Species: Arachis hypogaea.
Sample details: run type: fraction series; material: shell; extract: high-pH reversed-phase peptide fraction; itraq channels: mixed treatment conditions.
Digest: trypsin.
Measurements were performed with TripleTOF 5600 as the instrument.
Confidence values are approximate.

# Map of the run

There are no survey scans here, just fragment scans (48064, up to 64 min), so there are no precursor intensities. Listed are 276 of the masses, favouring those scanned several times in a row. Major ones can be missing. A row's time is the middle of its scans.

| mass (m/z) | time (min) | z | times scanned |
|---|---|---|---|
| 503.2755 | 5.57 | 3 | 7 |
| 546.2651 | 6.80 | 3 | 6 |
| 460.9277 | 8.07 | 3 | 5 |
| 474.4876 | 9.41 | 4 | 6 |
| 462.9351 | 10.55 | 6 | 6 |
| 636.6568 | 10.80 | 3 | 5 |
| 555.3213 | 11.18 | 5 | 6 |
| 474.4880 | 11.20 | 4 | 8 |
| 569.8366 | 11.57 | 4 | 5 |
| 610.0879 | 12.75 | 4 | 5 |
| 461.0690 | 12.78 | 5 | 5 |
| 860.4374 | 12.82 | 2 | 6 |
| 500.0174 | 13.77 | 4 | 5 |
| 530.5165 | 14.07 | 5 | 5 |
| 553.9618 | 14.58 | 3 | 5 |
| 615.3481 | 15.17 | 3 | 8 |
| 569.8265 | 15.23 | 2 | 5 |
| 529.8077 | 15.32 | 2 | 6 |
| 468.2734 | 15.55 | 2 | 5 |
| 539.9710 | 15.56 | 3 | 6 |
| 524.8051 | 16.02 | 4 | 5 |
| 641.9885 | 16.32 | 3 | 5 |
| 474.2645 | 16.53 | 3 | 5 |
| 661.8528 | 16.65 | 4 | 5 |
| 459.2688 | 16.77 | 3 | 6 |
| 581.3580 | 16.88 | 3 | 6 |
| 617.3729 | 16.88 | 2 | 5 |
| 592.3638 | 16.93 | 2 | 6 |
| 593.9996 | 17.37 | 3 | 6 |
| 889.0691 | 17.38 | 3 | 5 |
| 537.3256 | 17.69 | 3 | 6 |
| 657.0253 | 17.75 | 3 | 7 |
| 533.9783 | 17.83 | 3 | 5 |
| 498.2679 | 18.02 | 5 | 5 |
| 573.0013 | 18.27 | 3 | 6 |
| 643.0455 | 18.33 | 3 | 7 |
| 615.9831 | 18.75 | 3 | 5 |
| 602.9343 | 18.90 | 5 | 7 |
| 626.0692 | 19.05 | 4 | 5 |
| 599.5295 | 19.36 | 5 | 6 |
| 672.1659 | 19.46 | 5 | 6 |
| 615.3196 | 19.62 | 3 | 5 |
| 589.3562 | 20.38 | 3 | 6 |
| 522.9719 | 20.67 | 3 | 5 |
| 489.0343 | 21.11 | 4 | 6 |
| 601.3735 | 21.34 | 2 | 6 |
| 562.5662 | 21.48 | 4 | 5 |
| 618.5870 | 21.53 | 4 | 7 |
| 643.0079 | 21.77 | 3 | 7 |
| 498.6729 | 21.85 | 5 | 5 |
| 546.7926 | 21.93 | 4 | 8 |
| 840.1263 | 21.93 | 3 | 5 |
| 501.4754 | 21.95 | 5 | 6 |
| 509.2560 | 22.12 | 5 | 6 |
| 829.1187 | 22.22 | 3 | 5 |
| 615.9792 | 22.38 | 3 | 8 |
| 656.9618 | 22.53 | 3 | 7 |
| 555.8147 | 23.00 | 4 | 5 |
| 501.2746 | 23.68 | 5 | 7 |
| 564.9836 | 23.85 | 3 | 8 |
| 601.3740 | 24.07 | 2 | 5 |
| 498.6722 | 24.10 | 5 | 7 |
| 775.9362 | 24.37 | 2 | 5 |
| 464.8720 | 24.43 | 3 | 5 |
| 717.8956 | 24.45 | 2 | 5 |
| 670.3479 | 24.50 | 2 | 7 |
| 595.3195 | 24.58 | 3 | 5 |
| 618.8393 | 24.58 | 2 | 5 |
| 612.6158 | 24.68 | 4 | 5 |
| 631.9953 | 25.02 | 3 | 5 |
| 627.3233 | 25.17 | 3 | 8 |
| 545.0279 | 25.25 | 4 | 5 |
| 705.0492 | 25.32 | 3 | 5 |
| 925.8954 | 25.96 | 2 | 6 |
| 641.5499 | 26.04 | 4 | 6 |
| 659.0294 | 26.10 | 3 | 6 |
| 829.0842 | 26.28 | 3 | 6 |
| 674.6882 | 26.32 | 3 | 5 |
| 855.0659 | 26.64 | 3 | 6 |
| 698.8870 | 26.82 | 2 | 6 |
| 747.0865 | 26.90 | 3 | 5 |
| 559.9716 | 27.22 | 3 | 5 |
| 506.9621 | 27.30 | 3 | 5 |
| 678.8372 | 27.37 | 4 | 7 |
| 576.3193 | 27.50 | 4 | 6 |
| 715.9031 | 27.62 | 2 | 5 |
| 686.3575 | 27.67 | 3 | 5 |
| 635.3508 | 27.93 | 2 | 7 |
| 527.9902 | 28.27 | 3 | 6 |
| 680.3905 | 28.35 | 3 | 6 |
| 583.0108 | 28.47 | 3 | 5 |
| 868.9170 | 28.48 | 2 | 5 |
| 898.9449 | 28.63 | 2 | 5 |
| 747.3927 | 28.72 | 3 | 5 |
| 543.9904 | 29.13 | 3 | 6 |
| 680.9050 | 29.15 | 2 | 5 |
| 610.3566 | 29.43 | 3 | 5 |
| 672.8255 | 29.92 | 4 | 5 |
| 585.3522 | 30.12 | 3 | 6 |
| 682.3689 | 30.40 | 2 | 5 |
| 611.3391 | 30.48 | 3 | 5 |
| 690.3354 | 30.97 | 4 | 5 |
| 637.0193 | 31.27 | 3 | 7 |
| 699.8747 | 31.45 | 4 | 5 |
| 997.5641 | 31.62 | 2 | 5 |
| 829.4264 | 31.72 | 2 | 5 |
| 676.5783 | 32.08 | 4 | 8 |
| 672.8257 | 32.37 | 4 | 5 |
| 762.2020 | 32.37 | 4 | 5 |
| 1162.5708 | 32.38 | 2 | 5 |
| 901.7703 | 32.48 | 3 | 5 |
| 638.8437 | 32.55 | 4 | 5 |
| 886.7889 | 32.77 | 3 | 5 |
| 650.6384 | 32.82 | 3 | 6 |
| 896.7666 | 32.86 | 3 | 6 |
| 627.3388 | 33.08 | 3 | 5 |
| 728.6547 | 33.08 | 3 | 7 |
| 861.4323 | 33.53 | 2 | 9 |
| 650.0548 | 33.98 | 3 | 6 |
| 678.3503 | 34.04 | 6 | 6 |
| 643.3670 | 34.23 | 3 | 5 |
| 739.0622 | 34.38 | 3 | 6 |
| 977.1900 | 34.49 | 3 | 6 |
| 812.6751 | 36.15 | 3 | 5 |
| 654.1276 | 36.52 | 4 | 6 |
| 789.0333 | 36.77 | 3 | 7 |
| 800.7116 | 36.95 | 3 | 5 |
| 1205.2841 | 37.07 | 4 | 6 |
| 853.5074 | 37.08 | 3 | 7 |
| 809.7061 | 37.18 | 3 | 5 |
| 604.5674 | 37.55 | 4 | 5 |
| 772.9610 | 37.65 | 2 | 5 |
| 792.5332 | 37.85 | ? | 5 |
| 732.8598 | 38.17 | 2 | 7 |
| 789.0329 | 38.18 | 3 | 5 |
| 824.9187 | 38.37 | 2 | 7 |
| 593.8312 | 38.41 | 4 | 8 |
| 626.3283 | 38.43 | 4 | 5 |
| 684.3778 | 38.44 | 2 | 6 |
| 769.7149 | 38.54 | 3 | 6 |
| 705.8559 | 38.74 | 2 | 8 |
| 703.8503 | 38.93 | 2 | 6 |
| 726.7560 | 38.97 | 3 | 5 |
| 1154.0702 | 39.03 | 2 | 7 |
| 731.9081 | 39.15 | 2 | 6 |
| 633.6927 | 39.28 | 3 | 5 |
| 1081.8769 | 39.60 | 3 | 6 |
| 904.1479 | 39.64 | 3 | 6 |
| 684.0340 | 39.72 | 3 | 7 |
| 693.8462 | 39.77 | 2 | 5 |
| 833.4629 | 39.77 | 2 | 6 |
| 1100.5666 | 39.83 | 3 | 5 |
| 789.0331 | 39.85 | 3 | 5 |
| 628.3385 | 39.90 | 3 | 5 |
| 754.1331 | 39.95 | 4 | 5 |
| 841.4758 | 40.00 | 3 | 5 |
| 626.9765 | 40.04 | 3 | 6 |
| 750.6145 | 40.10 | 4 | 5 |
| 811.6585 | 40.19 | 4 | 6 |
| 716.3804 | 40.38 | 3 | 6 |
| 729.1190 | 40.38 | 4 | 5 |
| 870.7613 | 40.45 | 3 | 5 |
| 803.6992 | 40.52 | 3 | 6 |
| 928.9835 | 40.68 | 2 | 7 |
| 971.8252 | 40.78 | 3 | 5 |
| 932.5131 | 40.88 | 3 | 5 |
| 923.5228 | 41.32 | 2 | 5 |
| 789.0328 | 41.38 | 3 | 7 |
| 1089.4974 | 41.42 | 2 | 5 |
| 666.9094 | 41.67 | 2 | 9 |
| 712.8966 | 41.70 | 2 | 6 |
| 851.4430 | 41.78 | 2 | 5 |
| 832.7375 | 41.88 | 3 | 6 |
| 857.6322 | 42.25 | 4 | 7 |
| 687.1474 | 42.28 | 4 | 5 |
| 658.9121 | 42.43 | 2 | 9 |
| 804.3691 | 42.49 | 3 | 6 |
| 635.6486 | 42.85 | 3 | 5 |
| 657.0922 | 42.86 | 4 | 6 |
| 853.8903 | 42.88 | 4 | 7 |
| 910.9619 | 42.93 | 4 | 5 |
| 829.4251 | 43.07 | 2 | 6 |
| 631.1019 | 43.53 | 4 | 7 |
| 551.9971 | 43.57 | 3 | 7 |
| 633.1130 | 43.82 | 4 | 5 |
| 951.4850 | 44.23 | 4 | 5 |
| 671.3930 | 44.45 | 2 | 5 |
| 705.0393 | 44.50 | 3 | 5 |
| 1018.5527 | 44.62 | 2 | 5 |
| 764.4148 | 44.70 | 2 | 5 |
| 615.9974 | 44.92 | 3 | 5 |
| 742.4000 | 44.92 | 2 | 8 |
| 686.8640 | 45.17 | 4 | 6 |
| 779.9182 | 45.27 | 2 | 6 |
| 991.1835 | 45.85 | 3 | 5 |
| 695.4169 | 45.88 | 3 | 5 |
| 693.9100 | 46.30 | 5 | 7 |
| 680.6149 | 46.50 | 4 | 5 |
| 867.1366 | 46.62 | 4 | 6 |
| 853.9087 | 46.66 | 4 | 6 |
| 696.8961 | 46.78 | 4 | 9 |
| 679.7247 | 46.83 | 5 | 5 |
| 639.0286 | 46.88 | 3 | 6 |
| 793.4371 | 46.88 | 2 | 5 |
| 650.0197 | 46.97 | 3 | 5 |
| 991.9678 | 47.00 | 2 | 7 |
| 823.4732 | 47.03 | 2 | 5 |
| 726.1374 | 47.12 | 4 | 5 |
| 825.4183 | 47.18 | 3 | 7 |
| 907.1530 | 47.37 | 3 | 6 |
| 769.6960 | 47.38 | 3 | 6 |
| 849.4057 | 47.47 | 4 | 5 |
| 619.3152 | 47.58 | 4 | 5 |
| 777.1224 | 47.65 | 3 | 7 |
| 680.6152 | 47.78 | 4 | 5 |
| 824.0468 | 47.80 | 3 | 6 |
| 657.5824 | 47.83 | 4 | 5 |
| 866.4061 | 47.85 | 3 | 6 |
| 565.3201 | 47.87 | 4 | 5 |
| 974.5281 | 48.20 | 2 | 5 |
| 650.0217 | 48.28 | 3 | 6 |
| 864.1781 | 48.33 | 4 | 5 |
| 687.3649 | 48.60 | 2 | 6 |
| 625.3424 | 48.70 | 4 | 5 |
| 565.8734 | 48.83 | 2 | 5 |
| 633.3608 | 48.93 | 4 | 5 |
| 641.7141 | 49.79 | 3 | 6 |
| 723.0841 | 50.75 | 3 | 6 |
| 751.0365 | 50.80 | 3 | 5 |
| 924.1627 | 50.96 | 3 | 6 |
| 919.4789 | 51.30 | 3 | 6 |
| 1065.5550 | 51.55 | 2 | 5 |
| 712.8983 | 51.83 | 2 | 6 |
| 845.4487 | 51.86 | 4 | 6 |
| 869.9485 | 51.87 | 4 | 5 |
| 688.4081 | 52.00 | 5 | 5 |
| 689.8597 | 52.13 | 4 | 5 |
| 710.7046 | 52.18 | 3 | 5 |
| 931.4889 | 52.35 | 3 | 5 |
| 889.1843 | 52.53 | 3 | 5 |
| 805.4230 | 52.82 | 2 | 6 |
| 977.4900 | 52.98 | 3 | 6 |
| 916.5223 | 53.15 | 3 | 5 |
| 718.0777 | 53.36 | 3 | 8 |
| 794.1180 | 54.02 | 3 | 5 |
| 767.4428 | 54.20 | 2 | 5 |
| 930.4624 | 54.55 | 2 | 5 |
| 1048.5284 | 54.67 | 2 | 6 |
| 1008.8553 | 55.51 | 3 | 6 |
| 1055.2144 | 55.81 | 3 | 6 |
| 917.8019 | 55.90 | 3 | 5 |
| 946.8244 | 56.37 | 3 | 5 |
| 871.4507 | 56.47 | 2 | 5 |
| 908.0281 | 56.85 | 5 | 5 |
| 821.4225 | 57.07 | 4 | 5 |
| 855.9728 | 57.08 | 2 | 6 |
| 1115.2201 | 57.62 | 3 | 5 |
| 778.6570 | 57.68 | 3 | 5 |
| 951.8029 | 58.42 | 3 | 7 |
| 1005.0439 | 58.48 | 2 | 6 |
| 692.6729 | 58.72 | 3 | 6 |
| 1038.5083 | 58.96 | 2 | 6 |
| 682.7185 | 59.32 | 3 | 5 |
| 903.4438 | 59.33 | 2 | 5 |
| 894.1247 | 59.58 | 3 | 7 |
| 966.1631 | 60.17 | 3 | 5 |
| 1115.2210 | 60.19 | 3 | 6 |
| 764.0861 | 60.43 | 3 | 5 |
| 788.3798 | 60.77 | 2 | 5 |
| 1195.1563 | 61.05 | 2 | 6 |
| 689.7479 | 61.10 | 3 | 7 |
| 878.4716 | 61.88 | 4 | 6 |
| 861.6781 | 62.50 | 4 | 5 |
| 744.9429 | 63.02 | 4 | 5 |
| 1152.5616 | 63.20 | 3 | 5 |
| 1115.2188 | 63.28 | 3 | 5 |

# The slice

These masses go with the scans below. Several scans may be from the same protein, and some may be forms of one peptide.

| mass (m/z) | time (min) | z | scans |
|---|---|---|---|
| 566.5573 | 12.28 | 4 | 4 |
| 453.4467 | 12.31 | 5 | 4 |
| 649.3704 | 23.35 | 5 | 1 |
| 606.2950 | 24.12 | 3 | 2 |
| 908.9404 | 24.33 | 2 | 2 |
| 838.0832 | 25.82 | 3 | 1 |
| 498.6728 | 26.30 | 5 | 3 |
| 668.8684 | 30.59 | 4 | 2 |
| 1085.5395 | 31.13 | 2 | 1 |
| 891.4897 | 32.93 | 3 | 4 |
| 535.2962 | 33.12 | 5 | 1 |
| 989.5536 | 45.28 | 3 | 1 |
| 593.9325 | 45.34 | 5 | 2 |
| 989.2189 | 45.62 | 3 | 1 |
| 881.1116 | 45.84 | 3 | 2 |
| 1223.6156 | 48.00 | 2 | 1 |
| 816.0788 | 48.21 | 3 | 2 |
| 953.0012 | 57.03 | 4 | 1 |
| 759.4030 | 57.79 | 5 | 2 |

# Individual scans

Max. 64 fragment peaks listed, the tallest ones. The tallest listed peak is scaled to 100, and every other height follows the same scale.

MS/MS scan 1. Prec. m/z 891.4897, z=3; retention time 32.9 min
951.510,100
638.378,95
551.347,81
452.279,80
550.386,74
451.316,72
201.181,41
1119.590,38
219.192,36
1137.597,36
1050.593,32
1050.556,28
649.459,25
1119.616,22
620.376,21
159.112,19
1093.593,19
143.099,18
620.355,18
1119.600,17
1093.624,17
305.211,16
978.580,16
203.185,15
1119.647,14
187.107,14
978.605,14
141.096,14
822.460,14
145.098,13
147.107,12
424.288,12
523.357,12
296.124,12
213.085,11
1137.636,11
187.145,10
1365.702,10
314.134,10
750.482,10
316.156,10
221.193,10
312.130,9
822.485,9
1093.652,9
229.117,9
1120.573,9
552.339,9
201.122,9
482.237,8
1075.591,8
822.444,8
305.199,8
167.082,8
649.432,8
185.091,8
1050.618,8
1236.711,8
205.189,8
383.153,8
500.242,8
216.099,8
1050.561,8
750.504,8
Labelled peaks: 451.316 = y(1)+ +K(+304.21) | 550.386 = y(2)+ +V | 649.459 = y(3)+ +V | 750.504 = y(4)+ +T | 978.580 = y(7)+ +GGN | 1093.624 = y(8)+ +D | 452.279 = b(1)+ +(+304.21)-F | 551.347 = b(2)+ +V | 638.378 = b(3)+ +S | 822.460 = b(5)+ +PS | 951.510 = b(6)+ +E | 1050.593 = b(7)+ +V | 1137.597 = b(8)+ +S | 1365.702 = b(10)+ +VE | 1075.591 = y(8)-H2O+ | 620.376 = b(3)-H2O+ | 1119.600 = b(8)-H2O+ | 424.288 = a(1)+ | 523.357 = a(2)+ | 159.112 = internal-VS-CO | 167.082 = internal-SP-H2O | 185.091 = internal-SP | 187.107 = internal-VS | 201.122 = internal-TV | 216.099 = internal-NT | 229.117 = internal-EV | 296.124 = internal-PSE-H2O | 314.134 = internal-PSE | 305.211 = tag ion
Possible sequences:
1) (+304.21)-FVSPSEVSVETLDGGNTVVK(+304.21): 99%

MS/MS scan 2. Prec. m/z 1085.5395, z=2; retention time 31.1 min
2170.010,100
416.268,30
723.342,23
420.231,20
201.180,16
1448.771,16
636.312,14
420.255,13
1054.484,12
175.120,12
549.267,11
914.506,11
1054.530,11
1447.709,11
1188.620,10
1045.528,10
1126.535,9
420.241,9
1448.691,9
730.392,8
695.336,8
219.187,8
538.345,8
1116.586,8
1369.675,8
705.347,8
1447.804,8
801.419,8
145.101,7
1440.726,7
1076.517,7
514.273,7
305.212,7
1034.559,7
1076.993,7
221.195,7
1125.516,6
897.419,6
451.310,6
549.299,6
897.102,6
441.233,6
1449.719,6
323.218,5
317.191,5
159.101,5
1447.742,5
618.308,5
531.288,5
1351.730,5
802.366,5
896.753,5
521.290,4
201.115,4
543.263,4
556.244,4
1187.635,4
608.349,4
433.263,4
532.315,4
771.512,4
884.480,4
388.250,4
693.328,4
Labelled peaks: 175.120 = y(1)+ +R | 317.191 = y(3)+ +AA | 416.268 = y(4)+ +V | 531.288 = y(5)+ +D | 730.392 = y(7)+ +AQ | 801.419 = y(8)+ +A | 914.506 = y(9)+ +L | 1045.528 = y(10)+ +M | 1116.586 = y(11)+ +A | 1187.635 = y(12)+ +A | 1447.742 = y(14)+ +PY | 420.241 = b(1)+ +(+304.21)-D | 636.312 = b(3)+ +ES | 723.342 = b(4)+ +S | 1054.484 = b(7)+ +PYA | 1125.516 = b(8)+ +A | 1369.675 = b(10)+ +ML | 1440.726 = b(11)+ +A | 514.273 = y(10)-H2O++ | 618.308 = b(3)-H2O+ | 705.347 = b(4)-H2O+ | 521.290 = a(2)+ | 1076.517 = precursor-H2O++ | 305.212 = tag ion
Possible sequences:
1) (+304.21)-DESSPYAAMLAAQDVAAR: 99%

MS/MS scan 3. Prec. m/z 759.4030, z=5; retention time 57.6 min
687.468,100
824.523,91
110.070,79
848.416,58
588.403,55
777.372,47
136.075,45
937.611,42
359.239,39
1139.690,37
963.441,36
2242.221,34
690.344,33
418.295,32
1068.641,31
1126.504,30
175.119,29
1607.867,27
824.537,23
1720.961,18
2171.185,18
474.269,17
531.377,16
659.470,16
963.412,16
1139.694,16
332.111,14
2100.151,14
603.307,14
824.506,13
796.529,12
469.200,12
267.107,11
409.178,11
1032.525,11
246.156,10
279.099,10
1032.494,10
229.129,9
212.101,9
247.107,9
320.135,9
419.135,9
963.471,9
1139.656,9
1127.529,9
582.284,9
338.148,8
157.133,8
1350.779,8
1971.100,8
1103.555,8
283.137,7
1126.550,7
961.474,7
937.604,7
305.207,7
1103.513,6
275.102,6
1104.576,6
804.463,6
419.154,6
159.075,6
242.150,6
Labelled peaks: 175.119 = y(1)+ +R | 246.156 = y(2)+ +A | 359.239 = y(3)+ +I | 474.269 = y(4)+ +D | 603.307 = y(5)+ +E | 690.344 = y(6)+ +S | 777.372 = y(7)+ +S | 848.416 = y(8)+ +A | 963.441 = y(9)+ +D | 1126.504 = y(10)+ +Y | 418.295 = b(1)+ +(+304.21)-I | 531.377 = b(2)+ +L | 588.403 = b(3)+ +G | 687.468 = b(4)+ +V | 824.523 = b(5)+ +H | 937.611 = b(6)+ +I | 1068.641 = b(7)+ +M | 1139.690 = b(8)+ +A | 1350.779 = b(10)+ +PN | 1607.867 = b(13)+ +AGE | 804.463 = b(13)++ | 1720.961 = b(14)+ +L | 1971.100 = b(16)+ +IH | 2100.151 = b(17)+ +E | 2171.185 = b(18)+ +A | 2242.221 = b(19)+ +A | 229.129 = y(2)-NH3+ | 659.470 = a(4)+ | 796.529 = a(5)+ | 159.075 = internal-AS | 212.101 = internal-PN | 242.150 = internal-LQ | 267.107 = internal-HE | 279.099 = internal-YD | 320.135 = internal-HEA-H2O | 332.111 = internal-SED | 338.148 = internal-HEA | 469.200 = internal-PNAGE | 582.284 = internal-PNAGEL | 110.070 = immonium H | 136.075 = immonium Y
Possible sequences:
1) (+304.21)-ILGVHIMAPNAGELIHEAAIALQYDASSEDIAR: 99%

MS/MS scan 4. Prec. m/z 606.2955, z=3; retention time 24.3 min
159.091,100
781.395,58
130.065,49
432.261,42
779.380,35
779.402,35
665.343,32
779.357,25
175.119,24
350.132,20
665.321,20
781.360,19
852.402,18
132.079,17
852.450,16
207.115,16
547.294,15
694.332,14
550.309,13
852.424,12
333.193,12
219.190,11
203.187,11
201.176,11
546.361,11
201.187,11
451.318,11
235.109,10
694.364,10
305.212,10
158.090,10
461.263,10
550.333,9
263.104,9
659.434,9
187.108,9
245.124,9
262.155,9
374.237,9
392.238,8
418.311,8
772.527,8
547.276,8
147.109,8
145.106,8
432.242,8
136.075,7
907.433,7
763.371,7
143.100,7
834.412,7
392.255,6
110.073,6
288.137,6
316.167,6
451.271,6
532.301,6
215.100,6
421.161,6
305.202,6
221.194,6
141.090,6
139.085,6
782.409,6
Labelled peaks: 175.119 = y(1)+ +R | 262.155 = y(2)+ +S | 333.193 = y(3)+ +A | 432.261 = y(4)+ +V | 547.276 = y(5)+ +D | 694.364 = y(6)+ +F | 781.395 = y(7)+ +S | 852.424 = y(8)+ +A | 392.238 = b(1)+ +(+304.21)-S | 550.309 = b(3)+ +SA | 665.343 = b(4)+ +D | 779.380 = b(5)+ +N | 158.090 = y(1)-NH3+ | 245.124 = y(2)-NH3+ | 316.167 = y(3)-NH3+ | 763.371 = y(7)-H2O+ | 834.412 = y(8)-H2O+ | 461.263 = b(2)-H2O+ | 532.301 = b(3)-H2O+ | 207.115 = internal-SF-CO | 235.109 = internal-SF | 263.104 = internal-FD | 159.091 = immonium W | 305.212 = tag ion
Possible sequences:
1) (+304.21)-SSADNWASFDVASR: 99%

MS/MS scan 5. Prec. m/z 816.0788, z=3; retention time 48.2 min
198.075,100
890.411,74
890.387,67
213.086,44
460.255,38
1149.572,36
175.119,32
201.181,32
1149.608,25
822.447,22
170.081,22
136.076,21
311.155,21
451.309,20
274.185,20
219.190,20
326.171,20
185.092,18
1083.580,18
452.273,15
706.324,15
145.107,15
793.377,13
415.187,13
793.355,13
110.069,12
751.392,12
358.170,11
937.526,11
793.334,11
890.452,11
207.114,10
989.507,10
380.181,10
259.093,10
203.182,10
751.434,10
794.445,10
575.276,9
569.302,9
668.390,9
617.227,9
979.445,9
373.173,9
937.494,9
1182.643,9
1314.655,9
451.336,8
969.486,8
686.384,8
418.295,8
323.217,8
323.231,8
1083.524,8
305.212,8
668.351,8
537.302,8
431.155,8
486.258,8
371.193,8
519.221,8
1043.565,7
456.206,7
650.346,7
Labelled peaks: 175.119 = y(1)+ +R | 274.185 = y(2)+ +V | 460.255 = y(4)+ +GE | 575.276 = y(5)+ +D | 706.324 = y(6)+ +M | 793.355 = y(7)+ +S | 890.411 = y(8)+ +P | 1314.655 = y(12)+ | 486.258 = b(5)+ | 686.384 = b(7)+ +TV | 569.302 = b(6)-H2O+ | 1043.565 = b(10)-H2O+ | 326.171 = internal-PDI | 373.173 = internal-GSEV | 617.227 = internal-PSMDGE
Possible sequences:
1) IGSEVTVVEFAPDIVPSMDGEVR: 90%

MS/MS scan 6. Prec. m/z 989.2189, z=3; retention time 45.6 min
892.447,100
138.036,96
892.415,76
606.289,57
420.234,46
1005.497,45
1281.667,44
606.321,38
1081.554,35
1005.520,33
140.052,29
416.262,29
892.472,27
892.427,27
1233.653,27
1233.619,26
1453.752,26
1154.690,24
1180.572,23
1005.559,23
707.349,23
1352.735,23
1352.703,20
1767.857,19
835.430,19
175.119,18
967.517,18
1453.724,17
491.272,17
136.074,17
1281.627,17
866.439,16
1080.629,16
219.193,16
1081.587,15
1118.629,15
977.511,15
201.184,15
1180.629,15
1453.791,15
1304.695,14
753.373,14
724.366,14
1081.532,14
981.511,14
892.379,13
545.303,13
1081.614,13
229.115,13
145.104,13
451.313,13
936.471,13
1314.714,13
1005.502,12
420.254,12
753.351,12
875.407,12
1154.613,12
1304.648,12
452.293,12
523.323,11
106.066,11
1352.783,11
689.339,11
Labelled peaks: 451.313 = y(1)+ +K(+304.21) | 523.323 = b(2)+ +(+304.21)-FA | 981.511 = b(7)+ | 1314.714 = b(10)+ +VYA | 136.074 = immonium Y
Possible sequences:
1) (+304.21)-FATNVSGVYAIGDVIPGPMLAHK(+304.21): 60%
2) (+304.21)-DTPHRLPPAIAHAQTPHAAPRLHR with an M+1 precursor: 15%
3) another sequence or form: 25%
The fragments do not clearly separate these candidates.

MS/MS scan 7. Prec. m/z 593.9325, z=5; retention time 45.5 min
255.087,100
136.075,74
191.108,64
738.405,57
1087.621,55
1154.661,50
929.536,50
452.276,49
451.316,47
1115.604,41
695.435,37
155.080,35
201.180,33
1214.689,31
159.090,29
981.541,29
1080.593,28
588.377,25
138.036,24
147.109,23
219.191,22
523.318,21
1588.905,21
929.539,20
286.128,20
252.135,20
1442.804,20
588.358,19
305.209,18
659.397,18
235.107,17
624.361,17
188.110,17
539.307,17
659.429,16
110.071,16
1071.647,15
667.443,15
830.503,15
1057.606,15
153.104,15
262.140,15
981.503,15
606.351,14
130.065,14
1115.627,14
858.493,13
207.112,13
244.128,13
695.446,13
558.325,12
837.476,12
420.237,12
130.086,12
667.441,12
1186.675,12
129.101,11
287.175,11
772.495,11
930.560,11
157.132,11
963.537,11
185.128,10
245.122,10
Labelled peaks: 451.316 = y(1)+ +K(+304.21) | 588.377 = y(2)+ +H | 772.495 = y(4)+ +LA | 1057.606 = y(7)+ +GPM | 1154.661 = y(8)+ +P | 452.276 = b(1)+ +(+304.21)-F | 523.318 = b(2)+ +A | 624.361 = b(3)+ +T | 738.405 = b(4)+ +N | 837.476 = b(5)+ +V | 981.541 = b(7)+ +SG | 1080.593 = b(8)+ +V | 606.351 = b(3)-H2O+ | 244.128 = internal-VSG | 252.135 = internal-PGP | 110.071 = immonium H | 136.075 = immonium Y | 305.209 = tag ion
Possible sequences:
1) (+304.21)-FATNVSGVYAIGDVIPGPMLAHK(+304.21): 99%

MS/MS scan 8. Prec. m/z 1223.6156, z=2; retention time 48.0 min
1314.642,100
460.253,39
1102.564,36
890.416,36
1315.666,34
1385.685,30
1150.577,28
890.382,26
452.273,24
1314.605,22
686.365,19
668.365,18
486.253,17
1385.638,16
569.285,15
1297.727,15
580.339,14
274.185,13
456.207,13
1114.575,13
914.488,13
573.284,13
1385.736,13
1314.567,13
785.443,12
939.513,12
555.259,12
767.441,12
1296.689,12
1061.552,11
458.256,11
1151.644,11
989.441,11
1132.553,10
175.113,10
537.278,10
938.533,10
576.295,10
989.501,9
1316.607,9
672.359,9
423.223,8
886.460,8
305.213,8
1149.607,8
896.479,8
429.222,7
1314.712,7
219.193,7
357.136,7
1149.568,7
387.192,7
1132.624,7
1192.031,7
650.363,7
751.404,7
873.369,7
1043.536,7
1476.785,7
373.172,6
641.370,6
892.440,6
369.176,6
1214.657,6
Same neutral mass as scan 5, at another charge and at about the same time. The peaks in common include scan 5's b(5)+, y(2)+, y(4)+, y(8)+ and y(12)+.
Labelled peaks: 274.185 = y(2)+ +VR | 460.253 = y(4)+ +GE | 890.416 = y(8)+ | 1102.564 = y(10)+ +IV | 1314.642 = y(12)+ +PD | 1385.685 = y(13)+ +A | 387.192 = b(4)+ | 486.253 = b(5)+ +V | 686.365 = b(7)+ +TV | 785.443 = b(8)+ +V | 914.488 = b(9)+ +E | 1061.552 = b(10)+ +F | 873.369 = y(8)-NH3+ | 369.176 = b(4)-H2O+ | 569.285 = b(6)-H2O+ | 668.365 = b(7)-H2O+ | 767.441 = b(8)-H2O+ | 896.479 = b(9)-H2O+ | 1043.536 = b(10)-H2O+ | 1114.575 = b(11)-H2O+ | 373.172 = internal-GSEV
Possible sequences:
1) IGSEVTVVEFAPDIVPSMDGEVR: 99%

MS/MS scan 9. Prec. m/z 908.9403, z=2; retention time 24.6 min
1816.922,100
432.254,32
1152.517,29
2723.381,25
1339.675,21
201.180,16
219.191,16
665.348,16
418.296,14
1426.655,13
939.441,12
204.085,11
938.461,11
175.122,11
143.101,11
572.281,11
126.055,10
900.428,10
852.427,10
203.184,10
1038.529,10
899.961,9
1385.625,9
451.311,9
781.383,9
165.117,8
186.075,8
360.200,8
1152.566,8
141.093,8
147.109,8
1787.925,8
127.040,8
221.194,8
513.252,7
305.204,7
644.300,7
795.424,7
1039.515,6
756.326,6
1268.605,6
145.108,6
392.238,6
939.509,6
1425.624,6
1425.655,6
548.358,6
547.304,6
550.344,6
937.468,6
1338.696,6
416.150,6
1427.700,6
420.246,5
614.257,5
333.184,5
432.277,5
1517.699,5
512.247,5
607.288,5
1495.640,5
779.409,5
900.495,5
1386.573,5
Same neutral mass as scan 4, in a different charge state and at about the same time. Recurring here: scan 4's b(1)+, b(4)+, y(1)+, y(3)+, y(4)+, y(7)+ and y(8)+.
Labelled peaks: 175.122 = y(1)+ +R | 333.184 = y(3)+ +AS | 432.254 = y(4)+ +V | 781.383 = y(7)+ +SFD | 852.427 = y(8)+ +A | 1152.566 = y(10)+ +NW | 1425.624 = y(13)+ +SAD | 392.238 = b(1)+ +(+304.21)-S | 665.348 = b(4)+ +SAD | 1385.625 = b(10)+ | 900.428 = precursor-NH3++
Possible sequences:
1) (+304.21)-SSADNWASFDVASR: 99%

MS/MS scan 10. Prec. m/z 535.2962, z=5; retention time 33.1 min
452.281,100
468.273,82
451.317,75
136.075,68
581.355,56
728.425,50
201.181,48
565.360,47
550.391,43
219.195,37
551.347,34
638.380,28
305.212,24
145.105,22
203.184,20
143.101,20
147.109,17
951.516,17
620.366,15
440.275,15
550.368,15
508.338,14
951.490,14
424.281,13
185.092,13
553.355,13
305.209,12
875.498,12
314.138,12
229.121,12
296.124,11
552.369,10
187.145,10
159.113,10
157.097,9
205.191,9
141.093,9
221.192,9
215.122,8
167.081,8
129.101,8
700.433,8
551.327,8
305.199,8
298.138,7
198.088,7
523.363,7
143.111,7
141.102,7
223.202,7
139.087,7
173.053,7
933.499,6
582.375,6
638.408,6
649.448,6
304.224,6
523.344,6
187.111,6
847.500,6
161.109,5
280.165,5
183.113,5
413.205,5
Same neutral mass as scan 1, in a different charge state and at about the same time. Recurring here: that scan's b(1)+, b(2)+, b(3)+, b(6)+, y(1)+, y(2)+ and y(3)+.
Labelled peaks: 451.317 = y(1)+ +K(+304.21) | 550.391 = y(2)+ +V | 649.448 = y(3)+ +V | 452.281 = b(1)+ +(+304.21)-F | 551.347 = b(2)+ +V | 638.380 = b(3)+ +S | 951.516 = b(6)+ +PSE | 620.366 = b(3)-H2O+ | 933.499 = b(6)-H2O+ | 424.281 = a(1)+ | 413.205 = internal-PSEV | 305.212 = tag ion
Possible sequences:
1) (+304.21)-FVSPSEVSVETLDGGNTVVK(+304.21): 90%

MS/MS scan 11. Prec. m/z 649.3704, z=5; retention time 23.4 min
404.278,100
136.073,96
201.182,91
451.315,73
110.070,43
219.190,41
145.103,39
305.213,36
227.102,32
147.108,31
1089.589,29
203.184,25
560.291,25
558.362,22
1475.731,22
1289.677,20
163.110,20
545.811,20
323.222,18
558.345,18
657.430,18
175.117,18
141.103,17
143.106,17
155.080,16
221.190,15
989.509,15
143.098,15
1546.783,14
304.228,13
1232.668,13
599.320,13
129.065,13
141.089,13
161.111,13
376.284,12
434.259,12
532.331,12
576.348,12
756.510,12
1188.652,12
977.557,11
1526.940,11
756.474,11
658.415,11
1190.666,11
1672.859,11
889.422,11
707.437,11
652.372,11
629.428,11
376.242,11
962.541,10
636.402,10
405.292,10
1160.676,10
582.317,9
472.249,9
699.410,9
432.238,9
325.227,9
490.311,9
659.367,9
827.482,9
Labelled peaks: none made
Possible sequences: not identified

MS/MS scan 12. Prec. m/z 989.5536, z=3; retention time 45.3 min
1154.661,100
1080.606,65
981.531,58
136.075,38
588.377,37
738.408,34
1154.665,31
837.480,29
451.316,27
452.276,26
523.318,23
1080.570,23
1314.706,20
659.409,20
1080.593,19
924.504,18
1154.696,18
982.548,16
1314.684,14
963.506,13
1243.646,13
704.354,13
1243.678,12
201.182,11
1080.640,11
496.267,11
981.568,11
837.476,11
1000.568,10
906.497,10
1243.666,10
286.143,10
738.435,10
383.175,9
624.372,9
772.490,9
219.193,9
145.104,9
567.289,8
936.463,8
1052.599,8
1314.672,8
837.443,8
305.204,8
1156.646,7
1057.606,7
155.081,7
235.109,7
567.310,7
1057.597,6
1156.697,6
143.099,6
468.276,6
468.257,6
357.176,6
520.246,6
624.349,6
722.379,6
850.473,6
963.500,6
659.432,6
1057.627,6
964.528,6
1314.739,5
Labelled peaks: 451.316 = y(1)+ +K(+304.21) | 588.377 = y(2)+ +H | 659.409 = y(3)+ +A | 772.490 = y(4)+ +L | 1057.606 = y(7)+ +GPM | 1154.665 = y(8)+ +P | 452.276 = b(1)+ +(+304.21)-F | 523.318 = b(2)+ +A | 624.372 = b(3)+ +T | 738.408 = b(4)+ +N | 837.476 = b(5)+ +V | 924.504 = b(6)+ +S | 981.531 = b(7)+ +G | 1080.593 = b(8)+ +V | 1243.666 = b(9)+ +Y | 1314.706 = b(10)+ +A | 906.497 = b(6)-H2O+ | 963.506 = b(7)-H2O+ | 1052.599 = a(8)+ | 155.081 = internal-PG | 235.109 = internal-YA | 357.176 = internal-AIGD | 383.175 = internal-PGPM | 136.075 = immonium Y
Possible sequences:
1) (+304.21)-FATNVSGVYAIGDVIPGPMLAHK(+304.21) with an M+1 precursor: 99%

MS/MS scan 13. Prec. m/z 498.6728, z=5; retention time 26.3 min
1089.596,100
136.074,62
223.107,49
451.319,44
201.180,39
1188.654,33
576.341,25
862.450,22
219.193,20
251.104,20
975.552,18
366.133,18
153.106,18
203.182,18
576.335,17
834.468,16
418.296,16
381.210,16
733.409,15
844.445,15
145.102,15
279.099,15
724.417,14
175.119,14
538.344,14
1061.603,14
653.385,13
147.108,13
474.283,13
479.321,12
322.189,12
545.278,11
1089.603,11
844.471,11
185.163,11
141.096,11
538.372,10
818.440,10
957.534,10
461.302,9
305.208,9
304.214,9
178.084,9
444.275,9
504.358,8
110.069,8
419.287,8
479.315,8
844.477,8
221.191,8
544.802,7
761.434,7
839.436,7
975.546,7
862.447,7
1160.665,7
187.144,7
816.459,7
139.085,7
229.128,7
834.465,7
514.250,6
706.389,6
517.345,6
Labelled peaks: none made
Possible sequences: unknown

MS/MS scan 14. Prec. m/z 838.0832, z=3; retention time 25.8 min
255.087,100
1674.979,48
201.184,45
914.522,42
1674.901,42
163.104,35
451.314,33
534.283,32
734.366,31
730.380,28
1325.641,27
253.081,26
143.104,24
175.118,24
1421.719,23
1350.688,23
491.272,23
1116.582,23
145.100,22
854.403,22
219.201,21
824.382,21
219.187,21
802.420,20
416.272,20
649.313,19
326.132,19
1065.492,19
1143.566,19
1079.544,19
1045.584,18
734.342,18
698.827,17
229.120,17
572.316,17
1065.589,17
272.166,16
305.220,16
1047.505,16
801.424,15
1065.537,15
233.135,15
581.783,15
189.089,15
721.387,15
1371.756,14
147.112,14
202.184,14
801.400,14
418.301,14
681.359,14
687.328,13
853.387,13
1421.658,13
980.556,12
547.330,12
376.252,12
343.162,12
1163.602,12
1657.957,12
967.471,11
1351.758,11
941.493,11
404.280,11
Against scan 2, this peptide measures about 342.16 Da heavier. Recurring here: scan 2's y(1)+, y(7)+, y(8)+, y(9)+ and y(11)+. Shifted by that mass: that scan's b(4)+ to 1065.492 (b(7)+ here).
Labelled peaks: 175.118 = y(1)+ +R | 730.380 = y(7)+ | 801.424 = y(8)+ +A | 914.522 = y(9)+ +L | 1116.582 = y(11)+ +AM | 1350.688 = y(13)+ +YA | 376.252 = b(1)+ +(+304.21)-A | 491.272 = b(2)+ +D | 1065.492 = b(7)+ | 581.783 = b(8)++ +P | 1325.641 = b(9)+ +Y | 698.827 = b(10)++ +A | 734.366 = b(11)++ +A | 1047.505 = b(7)-H2O+ | 343.162 = internal-QDV
Possible sequences:
1) (+304.21)-ADRDESSPYAAMLAAQDVAAR: 99%

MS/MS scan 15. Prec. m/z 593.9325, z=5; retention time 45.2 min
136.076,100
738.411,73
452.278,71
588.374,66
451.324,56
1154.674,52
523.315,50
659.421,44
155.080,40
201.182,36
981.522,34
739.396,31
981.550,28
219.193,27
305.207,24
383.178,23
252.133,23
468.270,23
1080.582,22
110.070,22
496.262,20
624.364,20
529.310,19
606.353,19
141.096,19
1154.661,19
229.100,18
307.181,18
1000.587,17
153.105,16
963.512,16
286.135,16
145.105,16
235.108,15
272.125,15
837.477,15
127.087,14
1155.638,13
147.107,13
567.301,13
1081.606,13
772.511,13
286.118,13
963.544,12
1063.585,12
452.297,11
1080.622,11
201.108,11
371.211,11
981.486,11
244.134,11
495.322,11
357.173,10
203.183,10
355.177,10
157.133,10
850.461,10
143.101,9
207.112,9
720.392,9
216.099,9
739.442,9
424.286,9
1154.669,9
Same precursor as scan 7 and at about the same time. Recurring here: scan 7's b(4)+, b(5)+, b(7)+, b(8)+, y(1)+, y(2)+, y(4)+ and y(8)+.
Labelled peaks: 451.324 = y(1)+ +K(+304.21) | 588.374 = y(2)+ +H | 659.421 = y(3)+ +A | 772.511 = y(4)+ +L | 1000.587 = y(6)+ +PM | 529.310 = y(7)++ +G | 1154.669 = y(8)+ +P | 452.278 = b(1)+ +(+304.21)-F | 523.315 = b(2)+ +A | 624.364 = b(3)+ +T | 738.411 = b(4)+ +N | 837.477 = b(5)+ +V | 981.522 = b(7)+ +SG | 1080.582 = b(8)+ +V | 606.353 = b(3)-H2O+ | 720.392 = b(4)-H2O+ | 963.512 = b(7)-H2O+ | 1063.585 = b(8)-NH3+ | 424.286 = a(1)+ | 495.322 = a(2)+ | 127.087 = internal-PG-CO | 155.080 = internal-PG | 207.112 = internal-YA-CO | 216.099 = internal-TN | 229.100 = internal-PM | 235.108 = internal-YA | 252.133 = internal-PGP | 272.125 = internal-GDV | 496.262 = internal-PGPML | 110.070 = immonium H | 136.076 = immonium Y
Possible sequences:
1) (+304.21)-FATNVSGVYAIGDVIPGPMLAHK(+304.21): 99%

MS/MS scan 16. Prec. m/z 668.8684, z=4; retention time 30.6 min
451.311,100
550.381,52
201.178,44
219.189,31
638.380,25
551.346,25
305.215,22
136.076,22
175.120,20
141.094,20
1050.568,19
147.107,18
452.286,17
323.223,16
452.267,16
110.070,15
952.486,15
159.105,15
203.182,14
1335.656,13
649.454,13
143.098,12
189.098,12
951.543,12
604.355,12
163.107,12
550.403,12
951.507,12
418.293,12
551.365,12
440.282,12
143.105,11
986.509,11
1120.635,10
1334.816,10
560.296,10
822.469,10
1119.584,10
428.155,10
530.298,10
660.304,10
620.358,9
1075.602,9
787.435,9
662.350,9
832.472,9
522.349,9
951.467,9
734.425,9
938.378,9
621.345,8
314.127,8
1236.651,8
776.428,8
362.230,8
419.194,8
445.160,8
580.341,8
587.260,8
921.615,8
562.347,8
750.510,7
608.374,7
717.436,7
Same neutral mass as scan 10, at another charge, but 3 min earlier. Recurring here: scan 10's b(1)+, b(2)+, b(3)+, b(6)+, y(1)+, y(2)+ and y(3)+.
Labelled peaks: 451.311 = y(1)+ +K(+304.21) | 550.381 = y(2)+ +V | 649.454 = y(3)+ +V | 750.510 = y(4)+ +T | 452.286 = b(1)+ +(+304.21)-F | 551.346 = b(2)+ +V | 638.380 = b(3)+ +S | 822.469 = b(5)+ +PS | 951.507 = b(6)+ +E | 1050.568 = b(7)+ +V | 1075.602 = y(8)-H2O+ | 717.436 = b(4)-H2O+ | 1119.584 = b(8)-H2O+
Possible sequences:
1) (+304.21)-FVSPSEVSVETLDGGNTVVK(+304.21): 99%

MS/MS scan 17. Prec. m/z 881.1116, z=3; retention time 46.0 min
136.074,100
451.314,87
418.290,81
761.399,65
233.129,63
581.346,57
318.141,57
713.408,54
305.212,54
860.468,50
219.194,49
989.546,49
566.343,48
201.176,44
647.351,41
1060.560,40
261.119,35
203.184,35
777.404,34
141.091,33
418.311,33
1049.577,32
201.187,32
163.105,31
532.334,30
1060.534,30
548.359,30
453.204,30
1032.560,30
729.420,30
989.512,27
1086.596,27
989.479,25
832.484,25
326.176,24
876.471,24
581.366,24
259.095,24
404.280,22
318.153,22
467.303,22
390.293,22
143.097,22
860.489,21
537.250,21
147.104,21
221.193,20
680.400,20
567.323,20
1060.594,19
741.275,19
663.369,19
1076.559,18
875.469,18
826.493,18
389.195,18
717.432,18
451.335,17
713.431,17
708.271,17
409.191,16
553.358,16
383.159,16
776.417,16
Labelled peaks: 451.314 = y(1)+ +K(+304.21) | 566.343 = y(2)+ +D | 713.408 = y(3)+ +F | 826.493 = y(4)+ +L | 418.290 = b(1)+ +(+304.21)-I | 532.334 = b(2)+ +N | 875.469 = b(5)+ +EN(+0.98)V | 390.293 = a(1)+ | 318.141 = internal-PYG | 136.074 = immonium Y | 305.212 = tag ion
Possible sequences:
1) (+304.21)-INEN(+0.98)VEAPYGFM(+15.99)ELFDK(+304.21): 95%

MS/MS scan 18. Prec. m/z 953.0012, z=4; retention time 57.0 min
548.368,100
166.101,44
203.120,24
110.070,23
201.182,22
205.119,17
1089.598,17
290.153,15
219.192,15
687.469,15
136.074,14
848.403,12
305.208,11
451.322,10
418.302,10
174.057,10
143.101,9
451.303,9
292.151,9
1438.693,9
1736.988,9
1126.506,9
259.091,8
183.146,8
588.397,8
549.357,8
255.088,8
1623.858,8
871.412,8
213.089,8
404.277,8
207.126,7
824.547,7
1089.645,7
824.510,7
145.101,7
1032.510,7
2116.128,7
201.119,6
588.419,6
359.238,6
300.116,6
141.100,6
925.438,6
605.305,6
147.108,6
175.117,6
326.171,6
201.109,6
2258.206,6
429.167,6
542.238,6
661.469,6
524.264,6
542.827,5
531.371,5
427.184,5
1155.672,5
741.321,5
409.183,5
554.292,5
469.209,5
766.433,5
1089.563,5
Against scan 3, the neutral mass is about 16.00 Da heavier. The peaks in common include that scan's b(2)+, b(3)+, b(4)+, b(5)+, y(1)+, y(3)+, y(8)+ and y(10)+. Moved by the same mass: that scan's b(8)+ to 1155.672, b(13)+ to 1623.858, b(14)+ to 1736.988, b(17)+ to 2116.128, b(19)+ to 2258.206.
Labelled peaks: 175.117 = y(1)+ +R | 359.238 = y(3)+ +IA | 848.403 = y(8)+ | 1126.506 = y(10)+ +YD | 1438.693 = y(13)+ +ALQ | 418.302 = b(1)+ +(+304.21)-I | 531.371 = b(2)+ +L | 588.397 = b(3)+ +G | 687.469 = b(4)+ +V | 824.510 = b(5)+ +H | 542.827 = b(7)++ +IM(+15.99) | 1155.672 = b(8)+ +A | 1623.858 = b(13)+ | 1736.988 = b(14)+ +L | 2116.128 = b(17)+ +IHE | 2258.206 = b(19)+ +AA | 409.183 = internal-HEAA | 110.070 = immonium H | 136.074 = immonium Y | 305.208 = tag ion
Possible sequences:
1) (+304.21)-ILGVHIM(+15.99)APNAGELIHEAAIALQYDASSEDIAR: 90%

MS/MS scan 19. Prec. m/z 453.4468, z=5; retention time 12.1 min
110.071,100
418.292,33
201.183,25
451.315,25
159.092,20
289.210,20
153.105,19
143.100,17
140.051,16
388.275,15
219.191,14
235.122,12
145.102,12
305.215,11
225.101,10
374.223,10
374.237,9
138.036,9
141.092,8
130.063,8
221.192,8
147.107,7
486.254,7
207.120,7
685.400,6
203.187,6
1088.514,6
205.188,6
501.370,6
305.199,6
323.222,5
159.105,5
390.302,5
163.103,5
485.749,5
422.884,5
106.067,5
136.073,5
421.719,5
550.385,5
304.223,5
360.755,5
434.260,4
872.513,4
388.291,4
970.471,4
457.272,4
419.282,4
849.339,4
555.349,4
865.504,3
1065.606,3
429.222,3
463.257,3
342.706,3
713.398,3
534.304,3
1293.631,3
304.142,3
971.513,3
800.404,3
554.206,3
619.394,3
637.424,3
Labelled peaks: 451.315 = y(1)+ +K(+304.21) | 550.385 = y(2)+ +V | 637.424 = y(3)+ +S | 418.292 = b(1)+ +(+304.21)-L | 555.349 = b(2)+ +H | 342.706 = b(3)++ +E | 970.471 = b(6)+ +GDN | 485.749 = b(6)++ | 1293.631 = b(8)+ +WH | 390.302 = a(1)+ | 110.071 = immonium H | 159.092 = immonium W
Possible sequences:
1) (+304.21)-LHEGDNWHVPHSVK(+304.21): 99%

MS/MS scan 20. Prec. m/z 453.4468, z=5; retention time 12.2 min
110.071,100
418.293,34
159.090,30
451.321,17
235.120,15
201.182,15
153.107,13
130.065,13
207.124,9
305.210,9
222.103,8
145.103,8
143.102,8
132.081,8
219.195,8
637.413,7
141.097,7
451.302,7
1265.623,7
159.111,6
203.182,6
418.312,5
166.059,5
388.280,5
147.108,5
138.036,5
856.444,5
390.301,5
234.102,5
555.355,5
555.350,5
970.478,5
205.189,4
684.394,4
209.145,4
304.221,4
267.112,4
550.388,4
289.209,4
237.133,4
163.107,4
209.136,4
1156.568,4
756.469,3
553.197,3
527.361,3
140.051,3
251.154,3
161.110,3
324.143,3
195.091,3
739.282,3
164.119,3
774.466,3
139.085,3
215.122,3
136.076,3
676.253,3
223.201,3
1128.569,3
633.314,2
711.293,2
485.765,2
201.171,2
The same precursor as scan 19 and at about the same time. Recurring here: scan 19's b(1)+, b(2)+, b(6)+, y(1)+, y(2)+ and y(3)+.
Labelled peaks: 451.321 = y(1)+ +K(+304.21) | 550.388 = y(2)+ +V | 637.413 = y(3)+ +S | 774.466 = y(4)+ +H | 418.293 = b(1)+ +(+304.21)-L | 555.355 = b(2)+ +H | 684.394 = b(3)+ +E | 856.444 = b(5)+ +GD | 970.478 = b(6)+ +N | 1156.568 = b(7)+ +W | 756.469 = y(4)-H2O+ | 390.301 = a(1)+ | 527.361 = a(2)+ | 1128.569 = a(7)+ | 207.124 = internal-PH-CO | 235.120 = internal-PH | 237.133 = internal-HV | 324.143 = internal-WH | 110.071 = immonium H | 159.090 = immonium W | 305.210 = tag ion
Possible sequences:
1) (+304.21)-LHEGDNWHVPHSVK(+304.21): 99%

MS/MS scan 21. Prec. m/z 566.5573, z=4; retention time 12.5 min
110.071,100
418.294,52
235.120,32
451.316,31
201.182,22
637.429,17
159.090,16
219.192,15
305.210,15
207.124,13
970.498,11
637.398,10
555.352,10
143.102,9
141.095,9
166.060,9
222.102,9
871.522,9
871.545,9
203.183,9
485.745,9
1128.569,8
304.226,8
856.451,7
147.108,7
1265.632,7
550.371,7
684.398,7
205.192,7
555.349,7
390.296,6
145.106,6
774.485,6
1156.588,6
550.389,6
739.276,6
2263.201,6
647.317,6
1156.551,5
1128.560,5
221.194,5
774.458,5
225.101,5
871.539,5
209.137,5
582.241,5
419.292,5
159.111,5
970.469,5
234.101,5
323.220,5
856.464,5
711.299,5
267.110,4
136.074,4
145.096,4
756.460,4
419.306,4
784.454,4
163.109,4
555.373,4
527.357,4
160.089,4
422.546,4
Same neutral mass as scan 19, in a different charge state and at about the same time. The peaks in common include scan 19's b(1)+, b(2)+, b(6)++, y(1)+, y(2)+ and y(3)+.
Labelled peaks: 451.316 = y(1)+ +K(+304.21) | 550.389 = y(2)+ +V | 637.429 = y(3)+ +S | 774.485 = y(4)+ +H | 871.522 = y(5)+ +P | 418.294 = b(1)+ +(+304.21)-L | 555.352 = b(2)+ +H | 684.398 = b(3)+ +E | 856.451 = b(5)+ +GD | 970.498 = b(6)+ +N | 485.745 = b(6)++ | 1156.551 = b(7)+ +W | 647.317 = b(8)++ +H | 756.460 = y(4)-H2O+ | 390.296 = a(1)+ | 527.357 = a(2)+ | 1128.569 = a(7)+ | 207.124 = internal-PH-CO | 235.120 = internal-PH | 267.110 = internal-HE | 110.071 = immonium H | 159.090 = immonium W | 305.210 = tag ion
Possible sequences:
1) (+304.21)-LHEGDNWHVPHSVK(+304.21): 99%

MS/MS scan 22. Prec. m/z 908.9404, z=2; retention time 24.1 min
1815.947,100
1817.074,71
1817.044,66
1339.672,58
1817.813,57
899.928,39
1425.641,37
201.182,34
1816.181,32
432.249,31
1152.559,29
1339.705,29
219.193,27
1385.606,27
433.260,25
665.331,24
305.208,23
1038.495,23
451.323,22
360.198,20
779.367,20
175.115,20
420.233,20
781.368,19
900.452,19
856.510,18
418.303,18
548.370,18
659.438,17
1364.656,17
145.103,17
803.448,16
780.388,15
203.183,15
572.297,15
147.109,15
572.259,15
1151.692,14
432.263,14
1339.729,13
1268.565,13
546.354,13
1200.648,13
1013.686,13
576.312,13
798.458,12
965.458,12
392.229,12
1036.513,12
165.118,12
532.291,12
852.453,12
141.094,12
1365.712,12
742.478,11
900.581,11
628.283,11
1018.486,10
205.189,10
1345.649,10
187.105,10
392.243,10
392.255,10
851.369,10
The same precursor as scan 9. The peaks in common include that scan's b(1)+, b(10)+, y(4)+, y(10)+ and y(13)+.
Labelled peaks: 432.263 = y(4)+ | 1038.495 = y(9)+ | 1152.559 = y(10)+ +N | 1425.641 = y(13)+ +SAD | 392.243 = b(1)+ +(+304.21)-S | 665.331 = b(4)+ +SAD | 965.458 = b(6)+ +NW | 1036.513 = b(7)+ +A | 1385.606 = b(10)+ +SFD | 1018.486 = b(7)-H2O+ | 899.928 = precursor-H2O++
Possible sequences:
1) (+304.21)-SSADNWASFDVASR: 90%

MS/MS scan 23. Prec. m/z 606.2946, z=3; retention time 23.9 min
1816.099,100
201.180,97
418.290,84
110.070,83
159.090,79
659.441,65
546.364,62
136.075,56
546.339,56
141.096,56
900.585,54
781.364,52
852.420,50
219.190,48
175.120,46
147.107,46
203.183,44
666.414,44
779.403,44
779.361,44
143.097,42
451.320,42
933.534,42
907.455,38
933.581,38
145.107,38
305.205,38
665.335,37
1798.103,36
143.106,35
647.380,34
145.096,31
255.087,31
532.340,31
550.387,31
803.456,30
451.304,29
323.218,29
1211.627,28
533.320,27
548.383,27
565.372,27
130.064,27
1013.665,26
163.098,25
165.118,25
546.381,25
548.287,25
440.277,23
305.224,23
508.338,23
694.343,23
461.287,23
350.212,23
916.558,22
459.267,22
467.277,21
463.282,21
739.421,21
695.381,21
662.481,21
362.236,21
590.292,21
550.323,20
The same precursor as scan 4 and at about the same time. Recurring here: that scan's b(4)+, y(1)+ and y(8)+.
Labelled peaks: 175.120 = y(1)+ +R | 694.343 = y(6)+ | 852.420 = y(8)+ +AS | 550.323 = b(3)+ +(+304.21)-SSA | 665.335 = b(4)+ +D | 159.090 = immonium W
Possible sequences:
1) (+304.21)-SSADNWASFDVASR: 90%

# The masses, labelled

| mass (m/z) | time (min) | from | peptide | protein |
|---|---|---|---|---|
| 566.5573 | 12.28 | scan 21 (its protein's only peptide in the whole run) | (+304.21)-LHEGDNWHVPHSVK(+304.21) | Bet v I/Major latex protein domain-containing protein (A0A445C4U8) (rests on one peptide) |
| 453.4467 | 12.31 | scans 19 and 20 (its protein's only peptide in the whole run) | (+304.21)-LHEGDNWHVPHSVK(+304.21) | Bet v I/Major latex protein domain-containing protein (A0A445C4U8) (rests on one peptide) |
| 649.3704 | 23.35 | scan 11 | unlabelled | - |
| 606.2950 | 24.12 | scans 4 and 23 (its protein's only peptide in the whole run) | (+304.21)-SSADNWASFDVASR | Arf-GAP domain-containing protein (A0A445D2X9) (rests on one peptide) |
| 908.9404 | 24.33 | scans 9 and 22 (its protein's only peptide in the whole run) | (+304.21)-SSADNWASFDVASR | Arf-GAP domain-containing protein (A0A445D2X9) (rests on one peptide) |
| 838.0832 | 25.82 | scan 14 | (+304.21)-ADRDESSPYAAMLAAQDVAAR | 40S ribosomal protein S14 (A0A444ZT52) |
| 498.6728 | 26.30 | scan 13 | unlabelled | - |
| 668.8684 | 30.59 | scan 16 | (+304.21)-FVSPSEVSVETLDGGNTVVK(+304.21) | Dihydrolipoyl dehydrogenase (A0A445AW73) |
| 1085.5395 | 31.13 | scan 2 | (+304.21)-DESSPYAAMLAAQDVAAR | 40S ribosomal protein S14 (A0A444ZT52) |
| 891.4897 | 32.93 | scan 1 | (+304.21)-FVSPSEVSVETLDGGNTVVK(+304.21) | Dihydrolipoyl dehydrogenase (A0A445AW73) |
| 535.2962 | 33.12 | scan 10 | (+304.21)-FVSPSEVSVETLDGGNTVVK(+304.21) | Dihydrolipoyl dehydrogenase (A0A445AW73) |
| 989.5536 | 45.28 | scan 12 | (+304.21)-FATNVSGVYAIGDVIPGPMLAHK(+304.21) with an M+1 precursor | Dihydrolipoyl dehydrogenase (A0A445AW73) |
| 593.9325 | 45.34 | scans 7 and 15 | (+304.21)-FATNVSGVYAIGDVIPGPMLAHK(+304.21) | Dihydrolipoyl dehydrogenase (A0A445AW73) |
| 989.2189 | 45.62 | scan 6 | (+304.21)-FATNVSGVYAIGDVIPGPMLAHK(+304.21) (uncertain) | Dihydrolipoyl dehydrogenase (A0A445AW73), if the peptide is right |
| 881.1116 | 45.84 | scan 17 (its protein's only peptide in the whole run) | (+304.21)-INEN(+0.98)VEAPYGFM(+15.99)ELFDK(+304.21) | Bet v I/Major latex protein domain-containing protein (A0A445C4U8) (rests on one peptide) |
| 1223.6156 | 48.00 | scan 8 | IGSEVTVVEFAPDIVPSMDGEVR | Dihydrolipoyl dehydrogenase (A0A445AW73) |
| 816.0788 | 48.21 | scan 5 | IGSEVTVVEFAPDIVPSMDGEVR | Dihydrolipoyl dehydrogenase (A0A445AW73) |
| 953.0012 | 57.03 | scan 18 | (+304.21)-ILGVHIM(+15.99)APNAGELIHEAAIALQYDASSEDIAR | Dihydrolipoyl dehydrogenase (A0A445AW73) |
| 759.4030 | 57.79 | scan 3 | (+304.21)-ILGVHIMAPNAGELIHEAAIALQYDASSEDIAR | Dihydrolipoyl dehydrogenase (A0A445AW73) |

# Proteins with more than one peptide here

- Scans 1, 3, 5, 7, 8, 10, 12, 15, 16 and 18: 4 peptides of Dihydrolipoyl dehydrogenase (Ahy_B01g055422, A0A445AW73). These scans cover residues 159-178, 238-260, 344-366 and 451-483 of its 509 residues. Scan 6 may belong here too.
- Scans 2 and 14: 2 peptides of 40S ribosomal protein S14 (Ahy_B03g062102, A0A444ZT52). These scans cover residues 96-116 of its 183 residues.
- Scans 17, 19, 20 and 21: 2 peptides of Bet v I/Major latex protein domain-containing protein (Ahy_A07g031744, A0A445C4U8). These scans cover residues 43-56 and 124-140 of its 152 residues.